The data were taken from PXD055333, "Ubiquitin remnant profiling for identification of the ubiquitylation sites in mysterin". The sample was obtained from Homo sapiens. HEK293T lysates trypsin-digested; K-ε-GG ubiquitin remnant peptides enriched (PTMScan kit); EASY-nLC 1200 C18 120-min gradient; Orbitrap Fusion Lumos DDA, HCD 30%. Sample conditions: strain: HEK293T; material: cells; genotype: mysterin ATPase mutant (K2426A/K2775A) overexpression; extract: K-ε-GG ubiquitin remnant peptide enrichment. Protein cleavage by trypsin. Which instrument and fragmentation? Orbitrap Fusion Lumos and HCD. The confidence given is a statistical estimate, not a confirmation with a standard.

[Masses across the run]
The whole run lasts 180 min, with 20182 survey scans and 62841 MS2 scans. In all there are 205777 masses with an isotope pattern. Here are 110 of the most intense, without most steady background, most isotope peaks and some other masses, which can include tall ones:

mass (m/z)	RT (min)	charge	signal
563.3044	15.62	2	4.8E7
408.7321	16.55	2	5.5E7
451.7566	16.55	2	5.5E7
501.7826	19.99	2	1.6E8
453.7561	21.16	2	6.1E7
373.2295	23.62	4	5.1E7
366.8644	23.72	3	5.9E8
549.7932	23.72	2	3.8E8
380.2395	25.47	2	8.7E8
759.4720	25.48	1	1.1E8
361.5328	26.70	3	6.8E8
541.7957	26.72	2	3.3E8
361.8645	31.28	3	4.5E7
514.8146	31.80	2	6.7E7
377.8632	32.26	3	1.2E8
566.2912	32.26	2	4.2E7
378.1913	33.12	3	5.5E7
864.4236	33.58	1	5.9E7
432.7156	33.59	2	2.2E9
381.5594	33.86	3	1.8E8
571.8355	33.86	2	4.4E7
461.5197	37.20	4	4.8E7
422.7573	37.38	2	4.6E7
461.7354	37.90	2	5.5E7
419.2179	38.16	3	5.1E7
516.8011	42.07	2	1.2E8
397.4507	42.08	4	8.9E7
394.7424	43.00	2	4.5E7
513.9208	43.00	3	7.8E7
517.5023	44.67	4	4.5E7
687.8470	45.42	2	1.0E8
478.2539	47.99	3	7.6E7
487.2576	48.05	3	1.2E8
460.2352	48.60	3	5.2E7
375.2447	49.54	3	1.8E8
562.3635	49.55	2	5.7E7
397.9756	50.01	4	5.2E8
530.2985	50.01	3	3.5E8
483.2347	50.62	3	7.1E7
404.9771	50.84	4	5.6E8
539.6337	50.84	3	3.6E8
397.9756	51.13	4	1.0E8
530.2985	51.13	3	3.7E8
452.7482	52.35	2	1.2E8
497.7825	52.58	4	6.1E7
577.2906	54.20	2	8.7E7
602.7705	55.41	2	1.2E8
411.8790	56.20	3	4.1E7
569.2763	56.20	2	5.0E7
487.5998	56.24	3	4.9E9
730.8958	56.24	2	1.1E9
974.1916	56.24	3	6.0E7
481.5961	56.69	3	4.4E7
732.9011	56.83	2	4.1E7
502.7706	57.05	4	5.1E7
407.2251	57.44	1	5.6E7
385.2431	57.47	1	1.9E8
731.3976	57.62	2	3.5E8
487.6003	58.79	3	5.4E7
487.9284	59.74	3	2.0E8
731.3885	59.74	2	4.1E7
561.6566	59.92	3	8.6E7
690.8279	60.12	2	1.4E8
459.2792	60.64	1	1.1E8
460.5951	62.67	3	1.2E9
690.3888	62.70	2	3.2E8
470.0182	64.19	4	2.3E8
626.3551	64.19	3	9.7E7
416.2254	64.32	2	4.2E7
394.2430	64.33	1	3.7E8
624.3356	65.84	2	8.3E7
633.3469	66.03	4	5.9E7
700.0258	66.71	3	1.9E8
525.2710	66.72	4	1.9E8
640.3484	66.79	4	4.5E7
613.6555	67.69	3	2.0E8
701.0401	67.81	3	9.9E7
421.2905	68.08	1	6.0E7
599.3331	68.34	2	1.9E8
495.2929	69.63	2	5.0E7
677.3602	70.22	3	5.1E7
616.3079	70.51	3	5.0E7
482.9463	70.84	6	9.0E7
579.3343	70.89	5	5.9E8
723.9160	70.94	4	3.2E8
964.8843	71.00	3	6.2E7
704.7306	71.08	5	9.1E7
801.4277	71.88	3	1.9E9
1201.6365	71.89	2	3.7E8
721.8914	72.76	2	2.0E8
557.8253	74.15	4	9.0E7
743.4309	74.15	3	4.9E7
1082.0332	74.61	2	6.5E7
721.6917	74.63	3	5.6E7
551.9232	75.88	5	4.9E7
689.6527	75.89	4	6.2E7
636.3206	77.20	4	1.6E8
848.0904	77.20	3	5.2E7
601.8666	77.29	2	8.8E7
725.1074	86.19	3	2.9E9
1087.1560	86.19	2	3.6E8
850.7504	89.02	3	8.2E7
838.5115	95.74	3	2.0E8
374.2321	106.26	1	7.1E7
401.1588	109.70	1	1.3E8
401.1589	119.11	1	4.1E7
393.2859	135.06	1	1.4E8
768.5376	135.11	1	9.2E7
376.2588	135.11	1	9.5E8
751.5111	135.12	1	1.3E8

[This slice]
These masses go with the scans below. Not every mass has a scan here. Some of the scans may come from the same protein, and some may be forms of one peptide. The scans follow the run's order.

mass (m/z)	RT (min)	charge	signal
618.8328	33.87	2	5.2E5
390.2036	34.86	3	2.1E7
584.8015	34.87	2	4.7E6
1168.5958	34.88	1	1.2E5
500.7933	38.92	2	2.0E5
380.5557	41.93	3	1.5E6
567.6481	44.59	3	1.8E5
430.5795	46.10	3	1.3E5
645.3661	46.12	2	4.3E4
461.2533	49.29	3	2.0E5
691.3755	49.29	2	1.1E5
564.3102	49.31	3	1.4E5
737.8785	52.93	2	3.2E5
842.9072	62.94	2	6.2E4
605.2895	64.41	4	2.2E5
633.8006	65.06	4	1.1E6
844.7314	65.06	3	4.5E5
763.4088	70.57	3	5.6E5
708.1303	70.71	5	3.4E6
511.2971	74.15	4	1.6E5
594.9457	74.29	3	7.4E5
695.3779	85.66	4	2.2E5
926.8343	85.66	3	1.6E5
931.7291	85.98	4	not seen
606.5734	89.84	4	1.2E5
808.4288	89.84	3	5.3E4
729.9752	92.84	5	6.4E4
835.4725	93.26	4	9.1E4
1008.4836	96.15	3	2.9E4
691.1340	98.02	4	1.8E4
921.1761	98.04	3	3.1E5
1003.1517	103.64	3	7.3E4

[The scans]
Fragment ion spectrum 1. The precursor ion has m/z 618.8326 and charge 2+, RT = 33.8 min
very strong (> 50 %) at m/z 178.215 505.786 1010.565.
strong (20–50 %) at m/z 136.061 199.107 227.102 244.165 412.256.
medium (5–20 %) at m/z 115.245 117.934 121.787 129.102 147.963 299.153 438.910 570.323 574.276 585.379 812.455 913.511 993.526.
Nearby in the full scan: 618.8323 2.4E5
Peaks accounted for: 129.102: y1-H2O | 199.107: a2 | 227.102: b2 | 244.165: y2 | 412.256: y4 | 505.786: y9^2+ | 570.323: y6 | 812.455: y7 | 913.511: y8 | 993.526: y9-NH3 | 1010.565: y9
Top candidate: PEPTK(+114.04)SAPAPK - 99%
Source protein: Histone H2B type 1-D (H2BC5, P58876)

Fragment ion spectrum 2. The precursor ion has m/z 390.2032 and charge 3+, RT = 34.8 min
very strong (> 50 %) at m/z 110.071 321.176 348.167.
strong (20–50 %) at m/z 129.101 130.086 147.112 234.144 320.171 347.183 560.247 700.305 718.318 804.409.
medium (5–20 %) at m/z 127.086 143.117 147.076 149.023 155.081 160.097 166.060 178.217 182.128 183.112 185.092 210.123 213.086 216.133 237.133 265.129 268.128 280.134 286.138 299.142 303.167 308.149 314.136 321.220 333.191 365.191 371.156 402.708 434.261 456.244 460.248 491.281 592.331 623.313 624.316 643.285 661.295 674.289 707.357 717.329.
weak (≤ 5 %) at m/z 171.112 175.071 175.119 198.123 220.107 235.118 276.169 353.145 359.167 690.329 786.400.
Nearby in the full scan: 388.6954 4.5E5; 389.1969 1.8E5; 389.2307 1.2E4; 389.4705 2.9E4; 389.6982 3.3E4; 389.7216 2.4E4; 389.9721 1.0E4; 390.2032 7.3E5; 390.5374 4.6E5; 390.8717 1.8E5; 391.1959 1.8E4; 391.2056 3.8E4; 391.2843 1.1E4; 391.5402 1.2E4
Peaks accounted for: 110.071: immonium H | 129.101: y1-H2O | 130.086: y1-NH3 | 143.117: internal-GI-CO | 147.076: internal-SS-CO | 147.112: y1 | 171.112: internal-GI | 175.071: internal-SS | 185.092: internal-PD-CO | 210.123: b2-H2O | 213.086: internal-PD | 216.133: y2-H2O | 234.144: y2 | 235.118: internal-HP | 237.133: internal-VH | 280.134: b5-H2O^2+ | 303.167: y3-H2O | 314.136: internal-PDT | 321.176: y3 | 347.183: b3-H2O | 348.167: b3-NH3 | 359.167: b7-H2O^2+ | 365.191: b3 | 371.156: internal-PDTG | 402.708: y8^2+ | 434.261: y4 | 491.281: y5 | 560.247: b5-NH3 | 592.331: y6 | 661.295: b6-NH3 | 690.329: y7-NH3 | 707.357: y7 | 717.329: b7-H2O | 718.318: b7-NH3 | 786.400: y8-H2O | 804.409: y8
Top candidate: QVHPDTGISSK - 99%
Source protein: Histone H2B type 1-D (H2BC5, P58876) (or a close relative)

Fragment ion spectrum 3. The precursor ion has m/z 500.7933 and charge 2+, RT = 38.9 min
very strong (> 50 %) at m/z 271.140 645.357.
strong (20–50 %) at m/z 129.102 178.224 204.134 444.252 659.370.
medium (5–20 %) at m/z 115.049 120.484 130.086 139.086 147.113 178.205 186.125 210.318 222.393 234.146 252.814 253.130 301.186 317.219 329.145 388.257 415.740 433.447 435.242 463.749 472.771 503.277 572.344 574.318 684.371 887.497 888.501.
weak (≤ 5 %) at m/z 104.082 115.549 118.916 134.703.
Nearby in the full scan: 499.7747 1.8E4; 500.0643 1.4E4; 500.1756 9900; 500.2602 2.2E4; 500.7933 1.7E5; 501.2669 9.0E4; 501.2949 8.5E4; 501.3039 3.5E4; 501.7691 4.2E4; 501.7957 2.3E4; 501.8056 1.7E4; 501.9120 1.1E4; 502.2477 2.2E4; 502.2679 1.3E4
Peaks accounted for: 129.102: y1-H2O | 130.086: y1-NH3 | 147.113: y1 | 186.125: y2-H2O | 204.134: y2 | 317.219: y3 | 329.145: internal-AADA | 388.257: y4 | 435.242: y8-H2O^2+ | 444.252: y8^2+ | 503.277: y5 | 574.318: y6 | 645.357: y7 | 684.371: b6 | 887.497: y8 | 888.501: y8 isotope
Top candidate: LK(+114.04)AADALGK - 99%
Source protein: Stalled ribosome sensor GCN1 (GCN1, Q92616)

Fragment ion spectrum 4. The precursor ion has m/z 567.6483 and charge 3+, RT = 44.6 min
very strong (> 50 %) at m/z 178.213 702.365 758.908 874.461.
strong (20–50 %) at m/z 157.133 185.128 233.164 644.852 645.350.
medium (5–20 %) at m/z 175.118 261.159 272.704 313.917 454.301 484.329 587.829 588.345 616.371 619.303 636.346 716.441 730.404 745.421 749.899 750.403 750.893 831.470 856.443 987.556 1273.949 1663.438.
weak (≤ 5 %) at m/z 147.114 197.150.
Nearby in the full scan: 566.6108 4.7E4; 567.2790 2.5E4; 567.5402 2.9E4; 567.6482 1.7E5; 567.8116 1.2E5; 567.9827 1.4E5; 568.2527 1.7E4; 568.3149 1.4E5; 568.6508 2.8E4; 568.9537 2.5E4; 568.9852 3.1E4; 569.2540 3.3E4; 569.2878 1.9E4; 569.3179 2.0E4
Peaks accounted for: 157.133: a2 | 175.118: y1 | 185.128: b2 | 587.829: y9^2+ | 588.345: y5 | 636.346: y10-NH3^2+ | 644.852: y10^2+ | 645.350: y10^2+ isotope | 702.365: y11^2+ | 716.441: y6 | 749.899: y12-H2O^2+ | 750.403: y12-NH3^2+ | 758.908: y12^2+ | 831.470: y7
Top candidate: ALLDNTK(+114.04)DKNTVVR - 99%
Source protein: Stalled ribosome sensor GCN1 (GCN1, Q92616)

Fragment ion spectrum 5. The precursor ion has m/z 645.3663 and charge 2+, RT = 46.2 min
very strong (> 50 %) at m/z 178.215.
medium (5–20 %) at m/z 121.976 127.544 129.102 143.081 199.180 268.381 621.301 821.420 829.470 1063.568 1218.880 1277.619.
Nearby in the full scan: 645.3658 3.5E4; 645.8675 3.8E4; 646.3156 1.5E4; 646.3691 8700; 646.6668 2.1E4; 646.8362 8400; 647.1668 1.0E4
Peaks accounted for: 129.102: y1-H2O | 199.180: a2 | 621.301: y5 | 821.420: y7 | 1063.568: y8
Top candidate: LIK(+114.04)SISVC(+57.02)QK - 90%
Source protein: Protein regulator of cytokinesis 1 (PRC1, O43663)

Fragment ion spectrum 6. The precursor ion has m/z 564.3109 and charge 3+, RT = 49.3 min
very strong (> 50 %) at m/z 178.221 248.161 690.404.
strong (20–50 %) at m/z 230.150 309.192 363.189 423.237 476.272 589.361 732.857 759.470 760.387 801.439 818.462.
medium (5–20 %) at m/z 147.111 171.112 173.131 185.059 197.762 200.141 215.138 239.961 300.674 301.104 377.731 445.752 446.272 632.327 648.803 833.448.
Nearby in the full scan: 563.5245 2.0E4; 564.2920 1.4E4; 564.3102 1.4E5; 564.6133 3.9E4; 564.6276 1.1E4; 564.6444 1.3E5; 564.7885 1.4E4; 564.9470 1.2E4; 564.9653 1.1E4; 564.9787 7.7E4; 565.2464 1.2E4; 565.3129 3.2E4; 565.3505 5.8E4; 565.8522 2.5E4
Peaks accounted for: 147.111: y1 | 215.138: internal-TL | 230.150: b2 | 248.161: y2 | 300.674: b4^2+ | 363.189: y3 | 476.272: y4 | 589.361: y5 | 690.404: y6 | 760.387: b5 | 801.439: y7-NH3 | 818.462: y7
Top candidate: KTQK(+114.04)C(+57.02)LQTLLDTK - 60%; alternatively K(+114.04)TQKC(+57.02)LQTLLDTK - 40%
The fragments leave the site open.
Source protein: Stalled ribosome sensor GCN1 (GCN1, Q92616)

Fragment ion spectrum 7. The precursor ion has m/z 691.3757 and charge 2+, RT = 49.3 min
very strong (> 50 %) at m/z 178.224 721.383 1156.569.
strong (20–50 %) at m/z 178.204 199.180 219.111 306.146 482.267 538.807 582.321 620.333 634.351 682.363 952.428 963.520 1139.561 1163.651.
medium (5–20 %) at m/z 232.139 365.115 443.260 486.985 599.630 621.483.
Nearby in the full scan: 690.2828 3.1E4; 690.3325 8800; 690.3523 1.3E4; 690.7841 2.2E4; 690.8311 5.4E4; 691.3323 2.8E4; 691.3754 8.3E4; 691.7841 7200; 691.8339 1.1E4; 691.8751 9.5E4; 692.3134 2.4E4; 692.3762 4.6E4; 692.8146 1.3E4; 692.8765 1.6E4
Peaks accounted for: 219.111: b2 | 306.146: b3 | 443.260: internal-SLK(+114.04) | 482.267: y8^2+ | 538.807: y9^2+ | 582.321: y10^2+ | 620.333: y6 | 682.363: precursor-H2O^2+ | 721.383: y7 | 963.520: y8 | 1163.651: y10
Top candidate: AFSLK(+114.04)TSTSAVR - 90%
Source protein: Stalled ribosome sensor GCN1 (GCN1, Q92616)

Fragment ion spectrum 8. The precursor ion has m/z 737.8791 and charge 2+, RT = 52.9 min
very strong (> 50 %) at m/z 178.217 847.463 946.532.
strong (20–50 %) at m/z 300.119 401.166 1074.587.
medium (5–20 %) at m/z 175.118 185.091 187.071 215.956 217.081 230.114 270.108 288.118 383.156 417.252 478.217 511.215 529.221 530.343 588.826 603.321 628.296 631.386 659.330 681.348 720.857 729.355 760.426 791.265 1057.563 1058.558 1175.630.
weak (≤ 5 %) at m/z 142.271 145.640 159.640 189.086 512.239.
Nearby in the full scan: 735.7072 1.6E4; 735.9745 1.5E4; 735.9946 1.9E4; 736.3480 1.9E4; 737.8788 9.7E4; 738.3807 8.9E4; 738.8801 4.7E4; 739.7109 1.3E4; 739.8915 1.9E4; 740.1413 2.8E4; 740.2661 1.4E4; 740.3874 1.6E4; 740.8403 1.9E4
Peaks accounted for: 175.118: y1 | 185.091: b2 | 187.071: internal-AD | 189.086: internal-DT-CO | 217.081: internal-DT | 230.114: internal-TQ | 270.108: internal-ADT-H2O | 288.118: internal-ADT | 300.119: b3 | 383.156: b4-H2O | 401.166: b4 | 417.252: y2 | 511.215: b5-H2O | 529.221: b5 | 530.343: y3 | 628.296: b6 | 631.386: y4 | 681.348: y11^2+ | 729.355: precursor-NH3^2+ | 760.426: y5 | 847.463: y6 | 946.532: y7 | 1057.563: y8-NH3 | 1058.558: y8-NH3 isotope | 1074.587: y8 | 1175.630: y9
Top candidate: (+42.01)-AADTQVSETLK(+114.04)R - 99%
Source protein: Stalled ribosome sensor GCN1 (GCN1, Q92616)

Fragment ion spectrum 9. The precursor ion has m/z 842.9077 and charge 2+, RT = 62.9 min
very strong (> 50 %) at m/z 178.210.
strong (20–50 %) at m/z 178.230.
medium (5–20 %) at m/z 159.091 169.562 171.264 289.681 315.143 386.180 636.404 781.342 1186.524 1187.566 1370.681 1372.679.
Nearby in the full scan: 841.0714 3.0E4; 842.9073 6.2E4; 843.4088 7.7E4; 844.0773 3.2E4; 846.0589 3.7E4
Peaks accounted for: 159.091: immonium W | 315.143: b2 | 386.180: b3 | 781.342: y6 | 1370.681: y10
Top candidate: WQAIYK(+114.04)QFDTDR - 90%
Source protein: Calpain small subunit 1 (CAPNS1, P04632)

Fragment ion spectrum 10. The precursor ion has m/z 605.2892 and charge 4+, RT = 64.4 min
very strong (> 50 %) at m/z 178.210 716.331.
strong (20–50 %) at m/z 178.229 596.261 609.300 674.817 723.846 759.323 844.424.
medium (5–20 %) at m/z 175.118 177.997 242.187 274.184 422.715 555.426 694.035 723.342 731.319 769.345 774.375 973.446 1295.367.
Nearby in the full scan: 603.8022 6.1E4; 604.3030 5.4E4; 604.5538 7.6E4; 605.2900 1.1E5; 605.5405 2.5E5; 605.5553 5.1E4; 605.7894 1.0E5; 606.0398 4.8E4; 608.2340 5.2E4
Peaks accounted for: 175.118: y1 | 242.187: internal-LK | 422.715: y8^2+ | 596.261: b5 | 609.300: y11^2+ | 674.817: y12^2+ | 716.331: y7 | 723.342: y13^2+ | 723.846: y13^2+ isotope | 731.319: b12^2+ | 759.323: b6 | 844.424: y8 | 973.446: b8
Top candidate: IC(+57.02)ANHYITPMMELKPNAGSDR - 90%
Source protein: Ran-specific GTPase-activating protein (RANBP1, P43487)

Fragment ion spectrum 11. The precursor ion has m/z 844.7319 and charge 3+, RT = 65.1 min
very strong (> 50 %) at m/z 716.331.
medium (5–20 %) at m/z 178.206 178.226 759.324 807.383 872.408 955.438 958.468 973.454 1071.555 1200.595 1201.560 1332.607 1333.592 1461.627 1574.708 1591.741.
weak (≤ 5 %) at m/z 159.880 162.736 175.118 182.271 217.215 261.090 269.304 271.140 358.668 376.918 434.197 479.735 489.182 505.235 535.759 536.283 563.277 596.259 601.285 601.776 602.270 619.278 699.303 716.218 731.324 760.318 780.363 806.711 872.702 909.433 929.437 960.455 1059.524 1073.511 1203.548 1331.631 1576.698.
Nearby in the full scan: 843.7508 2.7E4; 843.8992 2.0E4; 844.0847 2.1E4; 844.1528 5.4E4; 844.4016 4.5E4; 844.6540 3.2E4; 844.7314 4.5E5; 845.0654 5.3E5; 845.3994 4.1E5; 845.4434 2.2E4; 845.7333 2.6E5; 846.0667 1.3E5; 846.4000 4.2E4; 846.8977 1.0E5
Compared with scan 10, the neutral mass is about 114.05 Da heavier. The peaks in common include scan 10's b5, b6, b8, b12^2+, y1 and y7. Moved by the same mass, divided by the ion's charge: scan 10's y8 to 958.468, y8^2+ to 479.735, y13^2+ to 780.363.
Peaks accounted for: 175.118: y1 | 261.090: internal-ME | 358.668: y7^2+ | 434.197: y4 | 479.735: y8^2+ | 489.182: internal-PMME | 505.235: y5 | 535.759: b9^2+ | 536.283: y9^2+ | 596.259: b5 | 601.285: b10^2+ | 602.270: internal-PMMEL | 619.278: y6 | 699.303: y7-NH3 | 716.331: y7 | 731.324: b12^2+ | 759.324: b6 | 780.363: y13^2+ | 872.408: b7 | 955.438: b8-H2O | 958.468: y8 | 960.455: y16-NH3^2+ | 973.454: b8 | 1071.555: y9 | 1200.595: y10 | 1201.560: b10 | 1331.631: y11 | 1332.607: b11 | 1461.627: b12 | 1574.708: b13
Top candidate: IC(+57.02)ANHYITPMMELK(+114.04)PNAGSDR - 99%
Source protein: Ran-specific GTPase-activating protein (RANBP1, P43487)

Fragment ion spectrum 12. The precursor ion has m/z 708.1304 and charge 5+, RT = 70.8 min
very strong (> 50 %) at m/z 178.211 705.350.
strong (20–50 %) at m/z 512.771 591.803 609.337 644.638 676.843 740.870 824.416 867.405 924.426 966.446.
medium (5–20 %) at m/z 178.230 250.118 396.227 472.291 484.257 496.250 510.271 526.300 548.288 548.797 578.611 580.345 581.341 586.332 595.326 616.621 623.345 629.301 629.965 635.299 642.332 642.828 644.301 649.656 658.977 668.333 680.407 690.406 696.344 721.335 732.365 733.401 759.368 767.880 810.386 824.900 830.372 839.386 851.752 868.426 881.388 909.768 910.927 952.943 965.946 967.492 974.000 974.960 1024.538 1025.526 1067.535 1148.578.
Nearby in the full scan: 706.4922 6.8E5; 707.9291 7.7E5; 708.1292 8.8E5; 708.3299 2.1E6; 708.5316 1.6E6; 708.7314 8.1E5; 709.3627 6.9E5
Peaks accounted for: no assignments
Top candidate: unidentified

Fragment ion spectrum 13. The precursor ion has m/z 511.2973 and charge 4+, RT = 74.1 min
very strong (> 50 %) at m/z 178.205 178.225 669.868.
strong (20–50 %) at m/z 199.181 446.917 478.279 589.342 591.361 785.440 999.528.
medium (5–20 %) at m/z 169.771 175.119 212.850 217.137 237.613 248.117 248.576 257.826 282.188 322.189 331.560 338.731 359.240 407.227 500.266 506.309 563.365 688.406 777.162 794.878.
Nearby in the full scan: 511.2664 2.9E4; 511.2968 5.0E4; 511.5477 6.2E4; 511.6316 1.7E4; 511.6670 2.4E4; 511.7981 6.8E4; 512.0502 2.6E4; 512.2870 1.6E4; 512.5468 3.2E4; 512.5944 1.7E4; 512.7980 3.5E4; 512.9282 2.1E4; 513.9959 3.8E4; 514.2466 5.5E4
Peaks accounted for: 175.119: y1 | 199.181: a2 | 322.189: y5^2+ | 359.240: y3 | 446.917: y11^3+ | 478.279: b4 | 500.266: y9^2+ | 506.309: y4 | 563.365: a5 | 591.361: b5 | 669.868: y11^2+ | 785.440: y7 | 999.528: y9
Top candidate: LLHNILPK(+114.04)DVAAHFLAR - 99%
Source protein: Adenylate cyclase type 6 (ADCY6, O43306) (or a close relative)

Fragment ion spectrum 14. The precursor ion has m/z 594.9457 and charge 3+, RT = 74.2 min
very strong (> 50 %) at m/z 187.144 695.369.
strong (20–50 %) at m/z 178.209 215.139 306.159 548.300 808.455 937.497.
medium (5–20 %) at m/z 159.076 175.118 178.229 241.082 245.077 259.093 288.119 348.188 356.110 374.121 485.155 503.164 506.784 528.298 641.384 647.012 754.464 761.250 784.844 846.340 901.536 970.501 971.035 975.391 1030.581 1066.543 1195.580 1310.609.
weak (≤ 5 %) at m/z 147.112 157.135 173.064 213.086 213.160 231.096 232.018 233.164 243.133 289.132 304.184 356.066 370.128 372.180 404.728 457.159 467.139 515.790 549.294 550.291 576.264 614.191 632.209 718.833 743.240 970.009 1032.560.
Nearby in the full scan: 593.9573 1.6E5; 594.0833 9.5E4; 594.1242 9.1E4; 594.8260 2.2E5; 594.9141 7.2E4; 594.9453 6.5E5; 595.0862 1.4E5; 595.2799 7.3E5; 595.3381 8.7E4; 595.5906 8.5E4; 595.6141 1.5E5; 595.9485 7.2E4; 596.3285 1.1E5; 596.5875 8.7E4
Peaks accounted for: 175.118: y1 | 187.144: a2 | 215.139: b2 | 231.096: internal-EE-CO | 241.082: internal-EE-H2O | 243.133: internal-LE | 245.077: internal-ED | 259.093: internal-EE | 289.132: y2-NH3 | 306.159: y2 | 348.188: y4^2+ | 356.110: internal-EED-H2O | 372.180: internal-LEE | 374.121: internal-EED | 404.728: y5^2+ | 503.164: internal-EEDE | 548.300: y3 | 695.369: y4 | 784.844: y11^2+ | 808.455: y5 | 846.340: b7 | 937.497: y6 | 975.391: b8 | 1066.543: y7 | 1195.580: y8 | 1310.609: y9
Top candidate: TLEEDEEELFK(+114.04)MR - 99%
Source protein: Ran-specific GTPase-activating protein (RANBP1, P43487)

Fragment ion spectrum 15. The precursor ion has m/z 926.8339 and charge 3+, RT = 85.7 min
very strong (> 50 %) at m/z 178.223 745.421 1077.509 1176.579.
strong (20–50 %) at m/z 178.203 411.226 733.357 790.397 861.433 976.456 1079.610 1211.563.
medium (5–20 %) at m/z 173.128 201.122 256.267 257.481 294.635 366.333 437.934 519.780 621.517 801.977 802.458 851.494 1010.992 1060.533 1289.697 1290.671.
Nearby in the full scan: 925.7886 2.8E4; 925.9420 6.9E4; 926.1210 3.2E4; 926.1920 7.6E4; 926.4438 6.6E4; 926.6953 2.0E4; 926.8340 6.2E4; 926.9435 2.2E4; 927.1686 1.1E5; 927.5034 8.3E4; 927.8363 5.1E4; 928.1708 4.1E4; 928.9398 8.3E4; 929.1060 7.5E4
Peaks accounted for: 173.128: a2 | 201.122: b2 | 411.226: internal-PLEA | 745.421: b13^2+ | 790.397: y8 | 801.977: b14^2+ | 851.494: b15^2+ | 861.433: y9 | 976.456: y10 | 1077.509: y11 | 1079.610: b9 | 1176.579: y12 | 1289.697: y24^2+
Top candidate: TVLSSHK(+114.04)VLPLEALVTDAGEVTEAGK - 90%
Source protein: Stalled ribosome sensor GCN1 (GCN1, Q92616)

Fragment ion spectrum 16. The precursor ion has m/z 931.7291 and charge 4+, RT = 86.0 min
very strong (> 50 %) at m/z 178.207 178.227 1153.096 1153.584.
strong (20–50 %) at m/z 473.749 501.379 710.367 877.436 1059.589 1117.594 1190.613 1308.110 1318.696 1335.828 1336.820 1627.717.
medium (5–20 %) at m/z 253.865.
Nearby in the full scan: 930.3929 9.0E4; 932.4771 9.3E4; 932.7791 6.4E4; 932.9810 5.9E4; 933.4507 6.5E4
Peaks accounted for: 473.749: b8^2+ | 710.367: b12^2+ | 1059.589: b9 | 1117.594: y10 | 1153.096: y20^2+ | 1190.613: b10 | 1318.696: b11
Top candidate: LVTREEFAIMQTPAGELYDK(+114.04)SIIQSAQQDSIK - 60%
Source protein: Stalled ribosome sensor GCN1 (GCN1, Q92616), if the peptide is right

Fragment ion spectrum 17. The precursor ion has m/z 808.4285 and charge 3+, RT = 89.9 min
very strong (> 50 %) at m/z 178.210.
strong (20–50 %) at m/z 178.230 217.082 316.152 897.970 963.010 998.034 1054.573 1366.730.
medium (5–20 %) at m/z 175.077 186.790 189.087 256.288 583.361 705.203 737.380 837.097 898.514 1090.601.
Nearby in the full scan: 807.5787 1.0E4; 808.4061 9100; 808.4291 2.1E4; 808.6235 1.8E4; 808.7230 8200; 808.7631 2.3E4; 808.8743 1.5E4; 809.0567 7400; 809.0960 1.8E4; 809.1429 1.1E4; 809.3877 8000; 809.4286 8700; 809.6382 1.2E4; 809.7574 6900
Peaks accounted for: 189.087: a2 | 217.082: b2 | 316.152: b3 | 897.970: y14^2+ | 998.034: y16^2+ | 1054.573: y17^2+ | 1366.730: y10
Top candidate: SEVLAEESIVC(+57.02)LQK(+114.04)ALNHLR - 90%
Source protein: Protein regulator of cytokinesis 1 (PRC1, O43663)

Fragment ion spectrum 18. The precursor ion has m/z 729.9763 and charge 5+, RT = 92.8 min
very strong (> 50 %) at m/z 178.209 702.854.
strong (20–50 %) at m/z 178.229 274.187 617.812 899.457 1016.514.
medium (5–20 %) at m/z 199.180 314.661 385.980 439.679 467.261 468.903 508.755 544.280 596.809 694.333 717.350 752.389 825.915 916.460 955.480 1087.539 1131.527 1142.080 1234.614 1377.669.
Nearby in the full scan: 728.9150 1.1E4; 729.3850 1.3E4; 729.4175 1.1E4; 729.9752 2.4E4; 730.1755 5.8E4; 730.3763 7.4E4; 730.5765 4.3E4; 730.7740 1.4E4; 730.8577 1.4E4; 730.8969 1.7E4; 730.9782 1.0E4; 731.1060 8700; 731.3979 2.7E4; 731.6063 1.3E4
Peaks accounted for: 274.187: y2 | 468.903: y12^3+ | 596.809: y10^2+ | 694.333: y12-NH3^2+ | 702.854: y12^2+ | 752.389: y13^2+ | 825.915: y14^2+ | 899.457: y15^2+ | 916.460: b15-NH3^2+ | 1142.080: y19^2+
Top candidate: LSQYLDSSQVK(+114.04)PLFQFFVPDALNDRHPDVR - 60%
Source protein: Stalled ribosome sensor GCN1 (GCN1, Q92616), if the peptide is right

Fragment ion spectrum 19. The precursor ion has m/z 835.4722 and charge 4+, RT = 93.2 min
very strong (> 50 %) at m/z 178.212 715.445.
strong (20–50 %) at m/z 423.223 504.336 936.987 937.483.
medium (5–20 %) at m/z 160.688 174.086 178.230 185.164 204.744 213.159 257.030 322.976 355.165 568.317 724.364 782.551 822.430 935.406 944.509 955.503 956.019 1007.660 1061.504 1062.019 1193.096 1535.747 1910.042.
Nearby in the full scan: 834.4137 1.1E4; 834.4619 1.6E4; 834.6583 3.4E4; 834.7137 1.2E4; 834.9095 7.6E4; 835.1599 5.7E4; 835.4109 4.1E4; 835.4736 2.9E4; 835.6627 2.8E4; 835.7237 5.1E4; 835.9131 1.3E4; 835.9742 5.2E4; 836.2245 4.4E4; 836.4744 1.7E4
Peaks accounted for: 185.164: a2 | 213.159: b2 | 423.223: internal-DPLP | 504.336: y9^2+ | 715.445: y13^2+ | 782.551: y7 | 955.503: b15^2+ | 1007.660: y9
Top candidate: LVAEK(+114.04)MIWWANKDPLPPLDPQAIKPILK - 40%; alternatively LVAEKMIWWANK(+114.04)DPLPPLDPQAIKPILK - 15%
The fragments leave the site open.
Source protein: Stalled ribosome sensor GCN1 (GCN1, Q92616), if the peptide is right

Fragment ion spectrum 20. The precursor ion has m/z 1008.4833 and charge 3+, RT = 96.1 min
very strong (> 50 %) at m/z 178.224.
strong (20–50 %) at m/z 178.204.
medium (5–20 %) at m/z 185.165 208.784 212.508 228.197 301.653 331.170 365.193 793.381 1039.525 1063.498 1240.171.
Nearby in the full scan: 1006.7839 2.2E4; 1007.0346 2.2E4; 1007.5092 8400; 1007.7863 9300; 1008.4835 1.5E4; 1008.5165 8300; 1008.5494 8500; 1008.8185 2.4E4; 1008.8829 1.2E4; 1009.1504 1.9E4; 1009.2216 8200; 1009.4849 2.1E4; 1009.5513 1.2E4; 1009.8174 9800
Peaks accounted for: 331.170: y5-H2O^2+ | 365.193: b3 | 793.381: y6 | 1039.525: y8
Top candidate: QVHPDTGISSK(+114.04)AMGIM(+15.99)NSFVNDIFER - 35%; alternatively QVHPDTGISSK(+114.04)AM(+15.99)GIMNSFVNDIFER - 25%
The fragments leave the site open.
Source protein: Histone H2B type 1-D (H2BC5, P58876) (or a close relative), if the peptide is right

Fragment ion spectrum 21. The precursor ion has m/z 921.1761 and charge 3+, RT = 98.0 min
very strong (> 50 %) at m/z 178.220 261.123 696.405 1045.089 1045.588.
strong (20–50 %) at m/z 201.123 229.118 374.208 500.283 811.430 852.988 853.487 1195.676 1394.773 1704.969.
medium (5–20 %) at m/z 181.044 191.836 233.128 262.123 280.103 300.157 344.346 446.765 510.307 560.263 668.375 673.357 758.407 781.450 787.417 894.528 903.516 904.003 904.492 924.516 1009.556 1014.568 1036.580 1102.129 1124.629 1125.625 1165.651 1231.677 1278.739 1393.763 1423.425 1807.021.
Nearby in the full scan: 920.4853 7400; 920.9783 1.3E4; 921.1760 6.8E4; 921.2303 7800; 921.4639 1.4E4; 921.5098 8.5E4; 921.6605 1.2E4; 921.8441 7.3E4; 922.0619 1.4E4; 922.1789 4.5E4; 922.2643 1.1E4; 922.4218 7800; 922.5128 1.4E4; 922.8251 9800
Peaks accounted for: 201.123: a2 | 229.118: b2 | 233.128: internal-PY-CO | 261.123: internal-PY | 300.157: b3 | 374.208: internal-PYL | 500.283: y4 | 510.307: y9-H2O^2+ | 560.263: b5 | 668.375: internal-PGLK(+114.04)AS | 673.357: b6 | 696.405: y6 | 811.430: y7 | 852.988: y15^2+ | 853.487: y15^2+ isotope | 903.516: y16^2+ | 924.516: y8 | 1036.580: y19-NH3^2+ | 1045.089: y19^2+ | 1045.588: y19^2+ isotope | 1124.629: y10 | 1125.625: y10 isotope | 1195.676: y11 | 1231.677: y22^2+ | 1704.969: y15
Top candidate: DLAPYLPSVTPGLK(+114.04)ASLLDPVPEVR - 99%
Source protein: Stalled ribosome sensor GCN1 (GCN1, Q92616)

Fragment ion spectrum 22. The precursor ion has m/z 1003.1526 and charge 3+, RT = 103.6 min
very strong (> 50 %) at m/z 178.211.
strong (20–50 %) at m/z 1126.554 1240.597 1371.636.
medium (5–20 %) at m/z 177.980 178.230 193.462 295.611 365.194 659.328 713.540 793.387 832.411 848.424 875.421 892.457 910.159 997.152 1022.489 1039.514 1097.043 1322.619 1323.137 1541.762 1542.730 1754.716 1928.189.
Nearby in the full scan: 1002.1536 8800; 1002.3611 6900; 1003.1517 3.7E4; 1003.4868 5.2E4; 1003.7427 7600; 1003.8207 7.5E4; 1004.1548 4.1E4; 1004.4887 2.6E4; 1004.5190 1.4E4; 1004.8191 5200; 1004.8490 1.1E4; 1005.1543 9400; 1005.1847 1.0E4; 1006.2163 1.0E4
Peaks accounted for: 365.194: b3 | 659.328: b12-H2O^2+ | 793.387: y6 | 848.424: b8 | 875.421: y7-NH3 | 892.457: y7 | 997.152: precursor-H2O^3+ | 1022.489: b10 | 1039.514: y8 | 1126.554: y9 | 1240.597: y10 | 1371.636: y11 | 1541.762: y13
Top candidate: QVHPDTGISSK(+114.04)AMGIMNSFVNDIFER - 90%
Source protein: Histone H2B type 1-D (H2BC5, P58876) (or a close relative)

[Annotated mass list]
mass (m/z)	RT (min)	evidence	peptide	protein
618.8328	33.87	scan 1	PEPTK(+114.04)SAPAPK	H2BC5
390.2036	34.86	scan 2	QVHPDTGISSK	H2BC5 (or a close relative)
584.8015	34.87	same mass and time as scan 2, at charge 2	QVHPDTGISSK	H2BC5 (or a close relative)
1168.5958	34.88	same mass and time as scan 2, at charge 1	QVHPDTGISSK	H2BC5 (or a close relative)
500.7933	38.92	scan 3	LK(+114.04)AADALGK	GCN1
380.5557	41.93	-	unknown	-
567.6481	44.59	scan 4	ALLDNTK(+114.04)DKNTVVR	GCN1
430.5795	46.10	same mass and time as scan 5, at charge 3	LIK(+114.04)SISVC(+57.02)QK	PRC1
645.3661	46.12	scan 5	LIK(+114.04)SISVC(+57.02)QK	PRC1
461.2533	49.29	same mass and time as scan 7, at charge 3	AFSLK(+114.04)TSTSAVR	GCN1
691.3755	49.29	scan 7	AFSLK(+114.04)TSTSAVR	GCN1
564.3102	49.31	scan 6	KTQK(+114.04)C(+57.02)LQTLLDTK (site uncertain)	GCN1
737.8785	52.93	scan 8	(+42.01)-AADTQVSETLK(+114.04)R	GCN1
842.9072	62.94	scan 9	WQAIYK(+114.04)QFDTDR	CAPNS1
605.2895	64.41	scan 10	IC(+57.02)ANHYITPMMELKPNAGSDR	RANBP1
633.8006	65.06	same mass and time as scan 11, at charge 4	IC(+57.02)ANHYITPMMELK(+114.04)PNAGSDR	RANBP1
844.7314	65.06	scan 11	IC(+57.02)ANHYITPMMELK(+114.04)PNAGSDR	RANBP1
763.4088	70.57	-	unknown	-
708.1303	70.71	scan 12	unknown	-
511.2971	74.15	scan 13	LLHNILPK(+114.04)DVAAHFLAR	ADCY6 (or a close relative)
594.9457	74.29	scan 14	TLEEDEEELFK(+114.04)MR	RANBP1
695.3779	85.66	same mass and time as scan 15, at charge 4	TVLSSHK(+114.04)VLPLEALVTDAGEVTEAGK	GCN1
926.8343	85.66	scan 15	TVLSSHK(+114.04)VLPLEALVTDAGEVTEAGK	GCN1
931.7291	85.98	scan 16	LVTREEFAIMQTPAGELYDK(+114.04)SIIQSAQQDSIK (uncertain)	GCN1, if the peptide is right
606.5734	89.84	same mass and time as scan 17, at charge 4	SEVLAEESIVC(+57.02)LQK(+114.04)ALNHLR	PRC1
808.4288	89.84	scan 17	SEVLAEESIVC(+57.02)LQK(+114.04)ALNHLR	PRC1
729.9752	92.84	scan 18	LSQYLDSSQVK(+114.04)PLFQFFVPDALNDRHPDVR (uncertain)	GCN1, if the peptide is right
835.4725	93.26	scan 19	LVAEK(+114.04)MIWWANKDPLPPLDPQAIKPILK (only a guess)	GCN1, if the peptide is right
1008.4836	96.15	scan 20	QVHPDTGISSK(+114.04)AMGIM(+15.99)NSFVNDIFER (only a guess)	H2BC5 (or a close relative), if the peptide is right
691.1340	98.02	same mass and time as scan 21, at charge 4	DLAPYLPSVTPGLK(+114.04)ASLLDPVPEVR	GCN1
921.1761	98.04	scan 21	DLAPYLPSVTPGLK(+114.04)ASLLDPVPEVR	GCN1
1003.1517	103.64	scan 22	QVHPDTGISSK(+114.04)AMGIMNSFVNDIFER	H2BC5 (or a close relative)

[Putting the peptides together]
- Scans 1, 2 and 22: 3 peptides of Histone H2B type 1-D (H2BC5, P58876). These scans cover residues 2-12 and 48-73 of its 126 residues. 2 of the peptides could also come from a close relative. Scan 20 may belong here too.
- Scans 3, 4, 6, 7, 8, 15 and 21: 7 peptides of Stalled ribosome sensor GCN1 (GCN1, Q92616). These scans cover residues 2-13, 432-443, 610-635, 1591-1603, 1650-1674, 2365-2373 and 2596-2609 of its 2671 residues. Scans 16, 18 and 19 may belong here too.
- Scans 5 and 17: 2 peptides of Protein regulator of cytokinesis 1 (PRC1, O43663). These scans cover residues 4-23 and 65-74 of its 620 residues.
- Scans 10, 11 and 14: 2 peptides of Ran-specific GTPase-activating protein (RANBP1, P43487). These scans cover residues 40-52 and 98-118 of its 201 residues.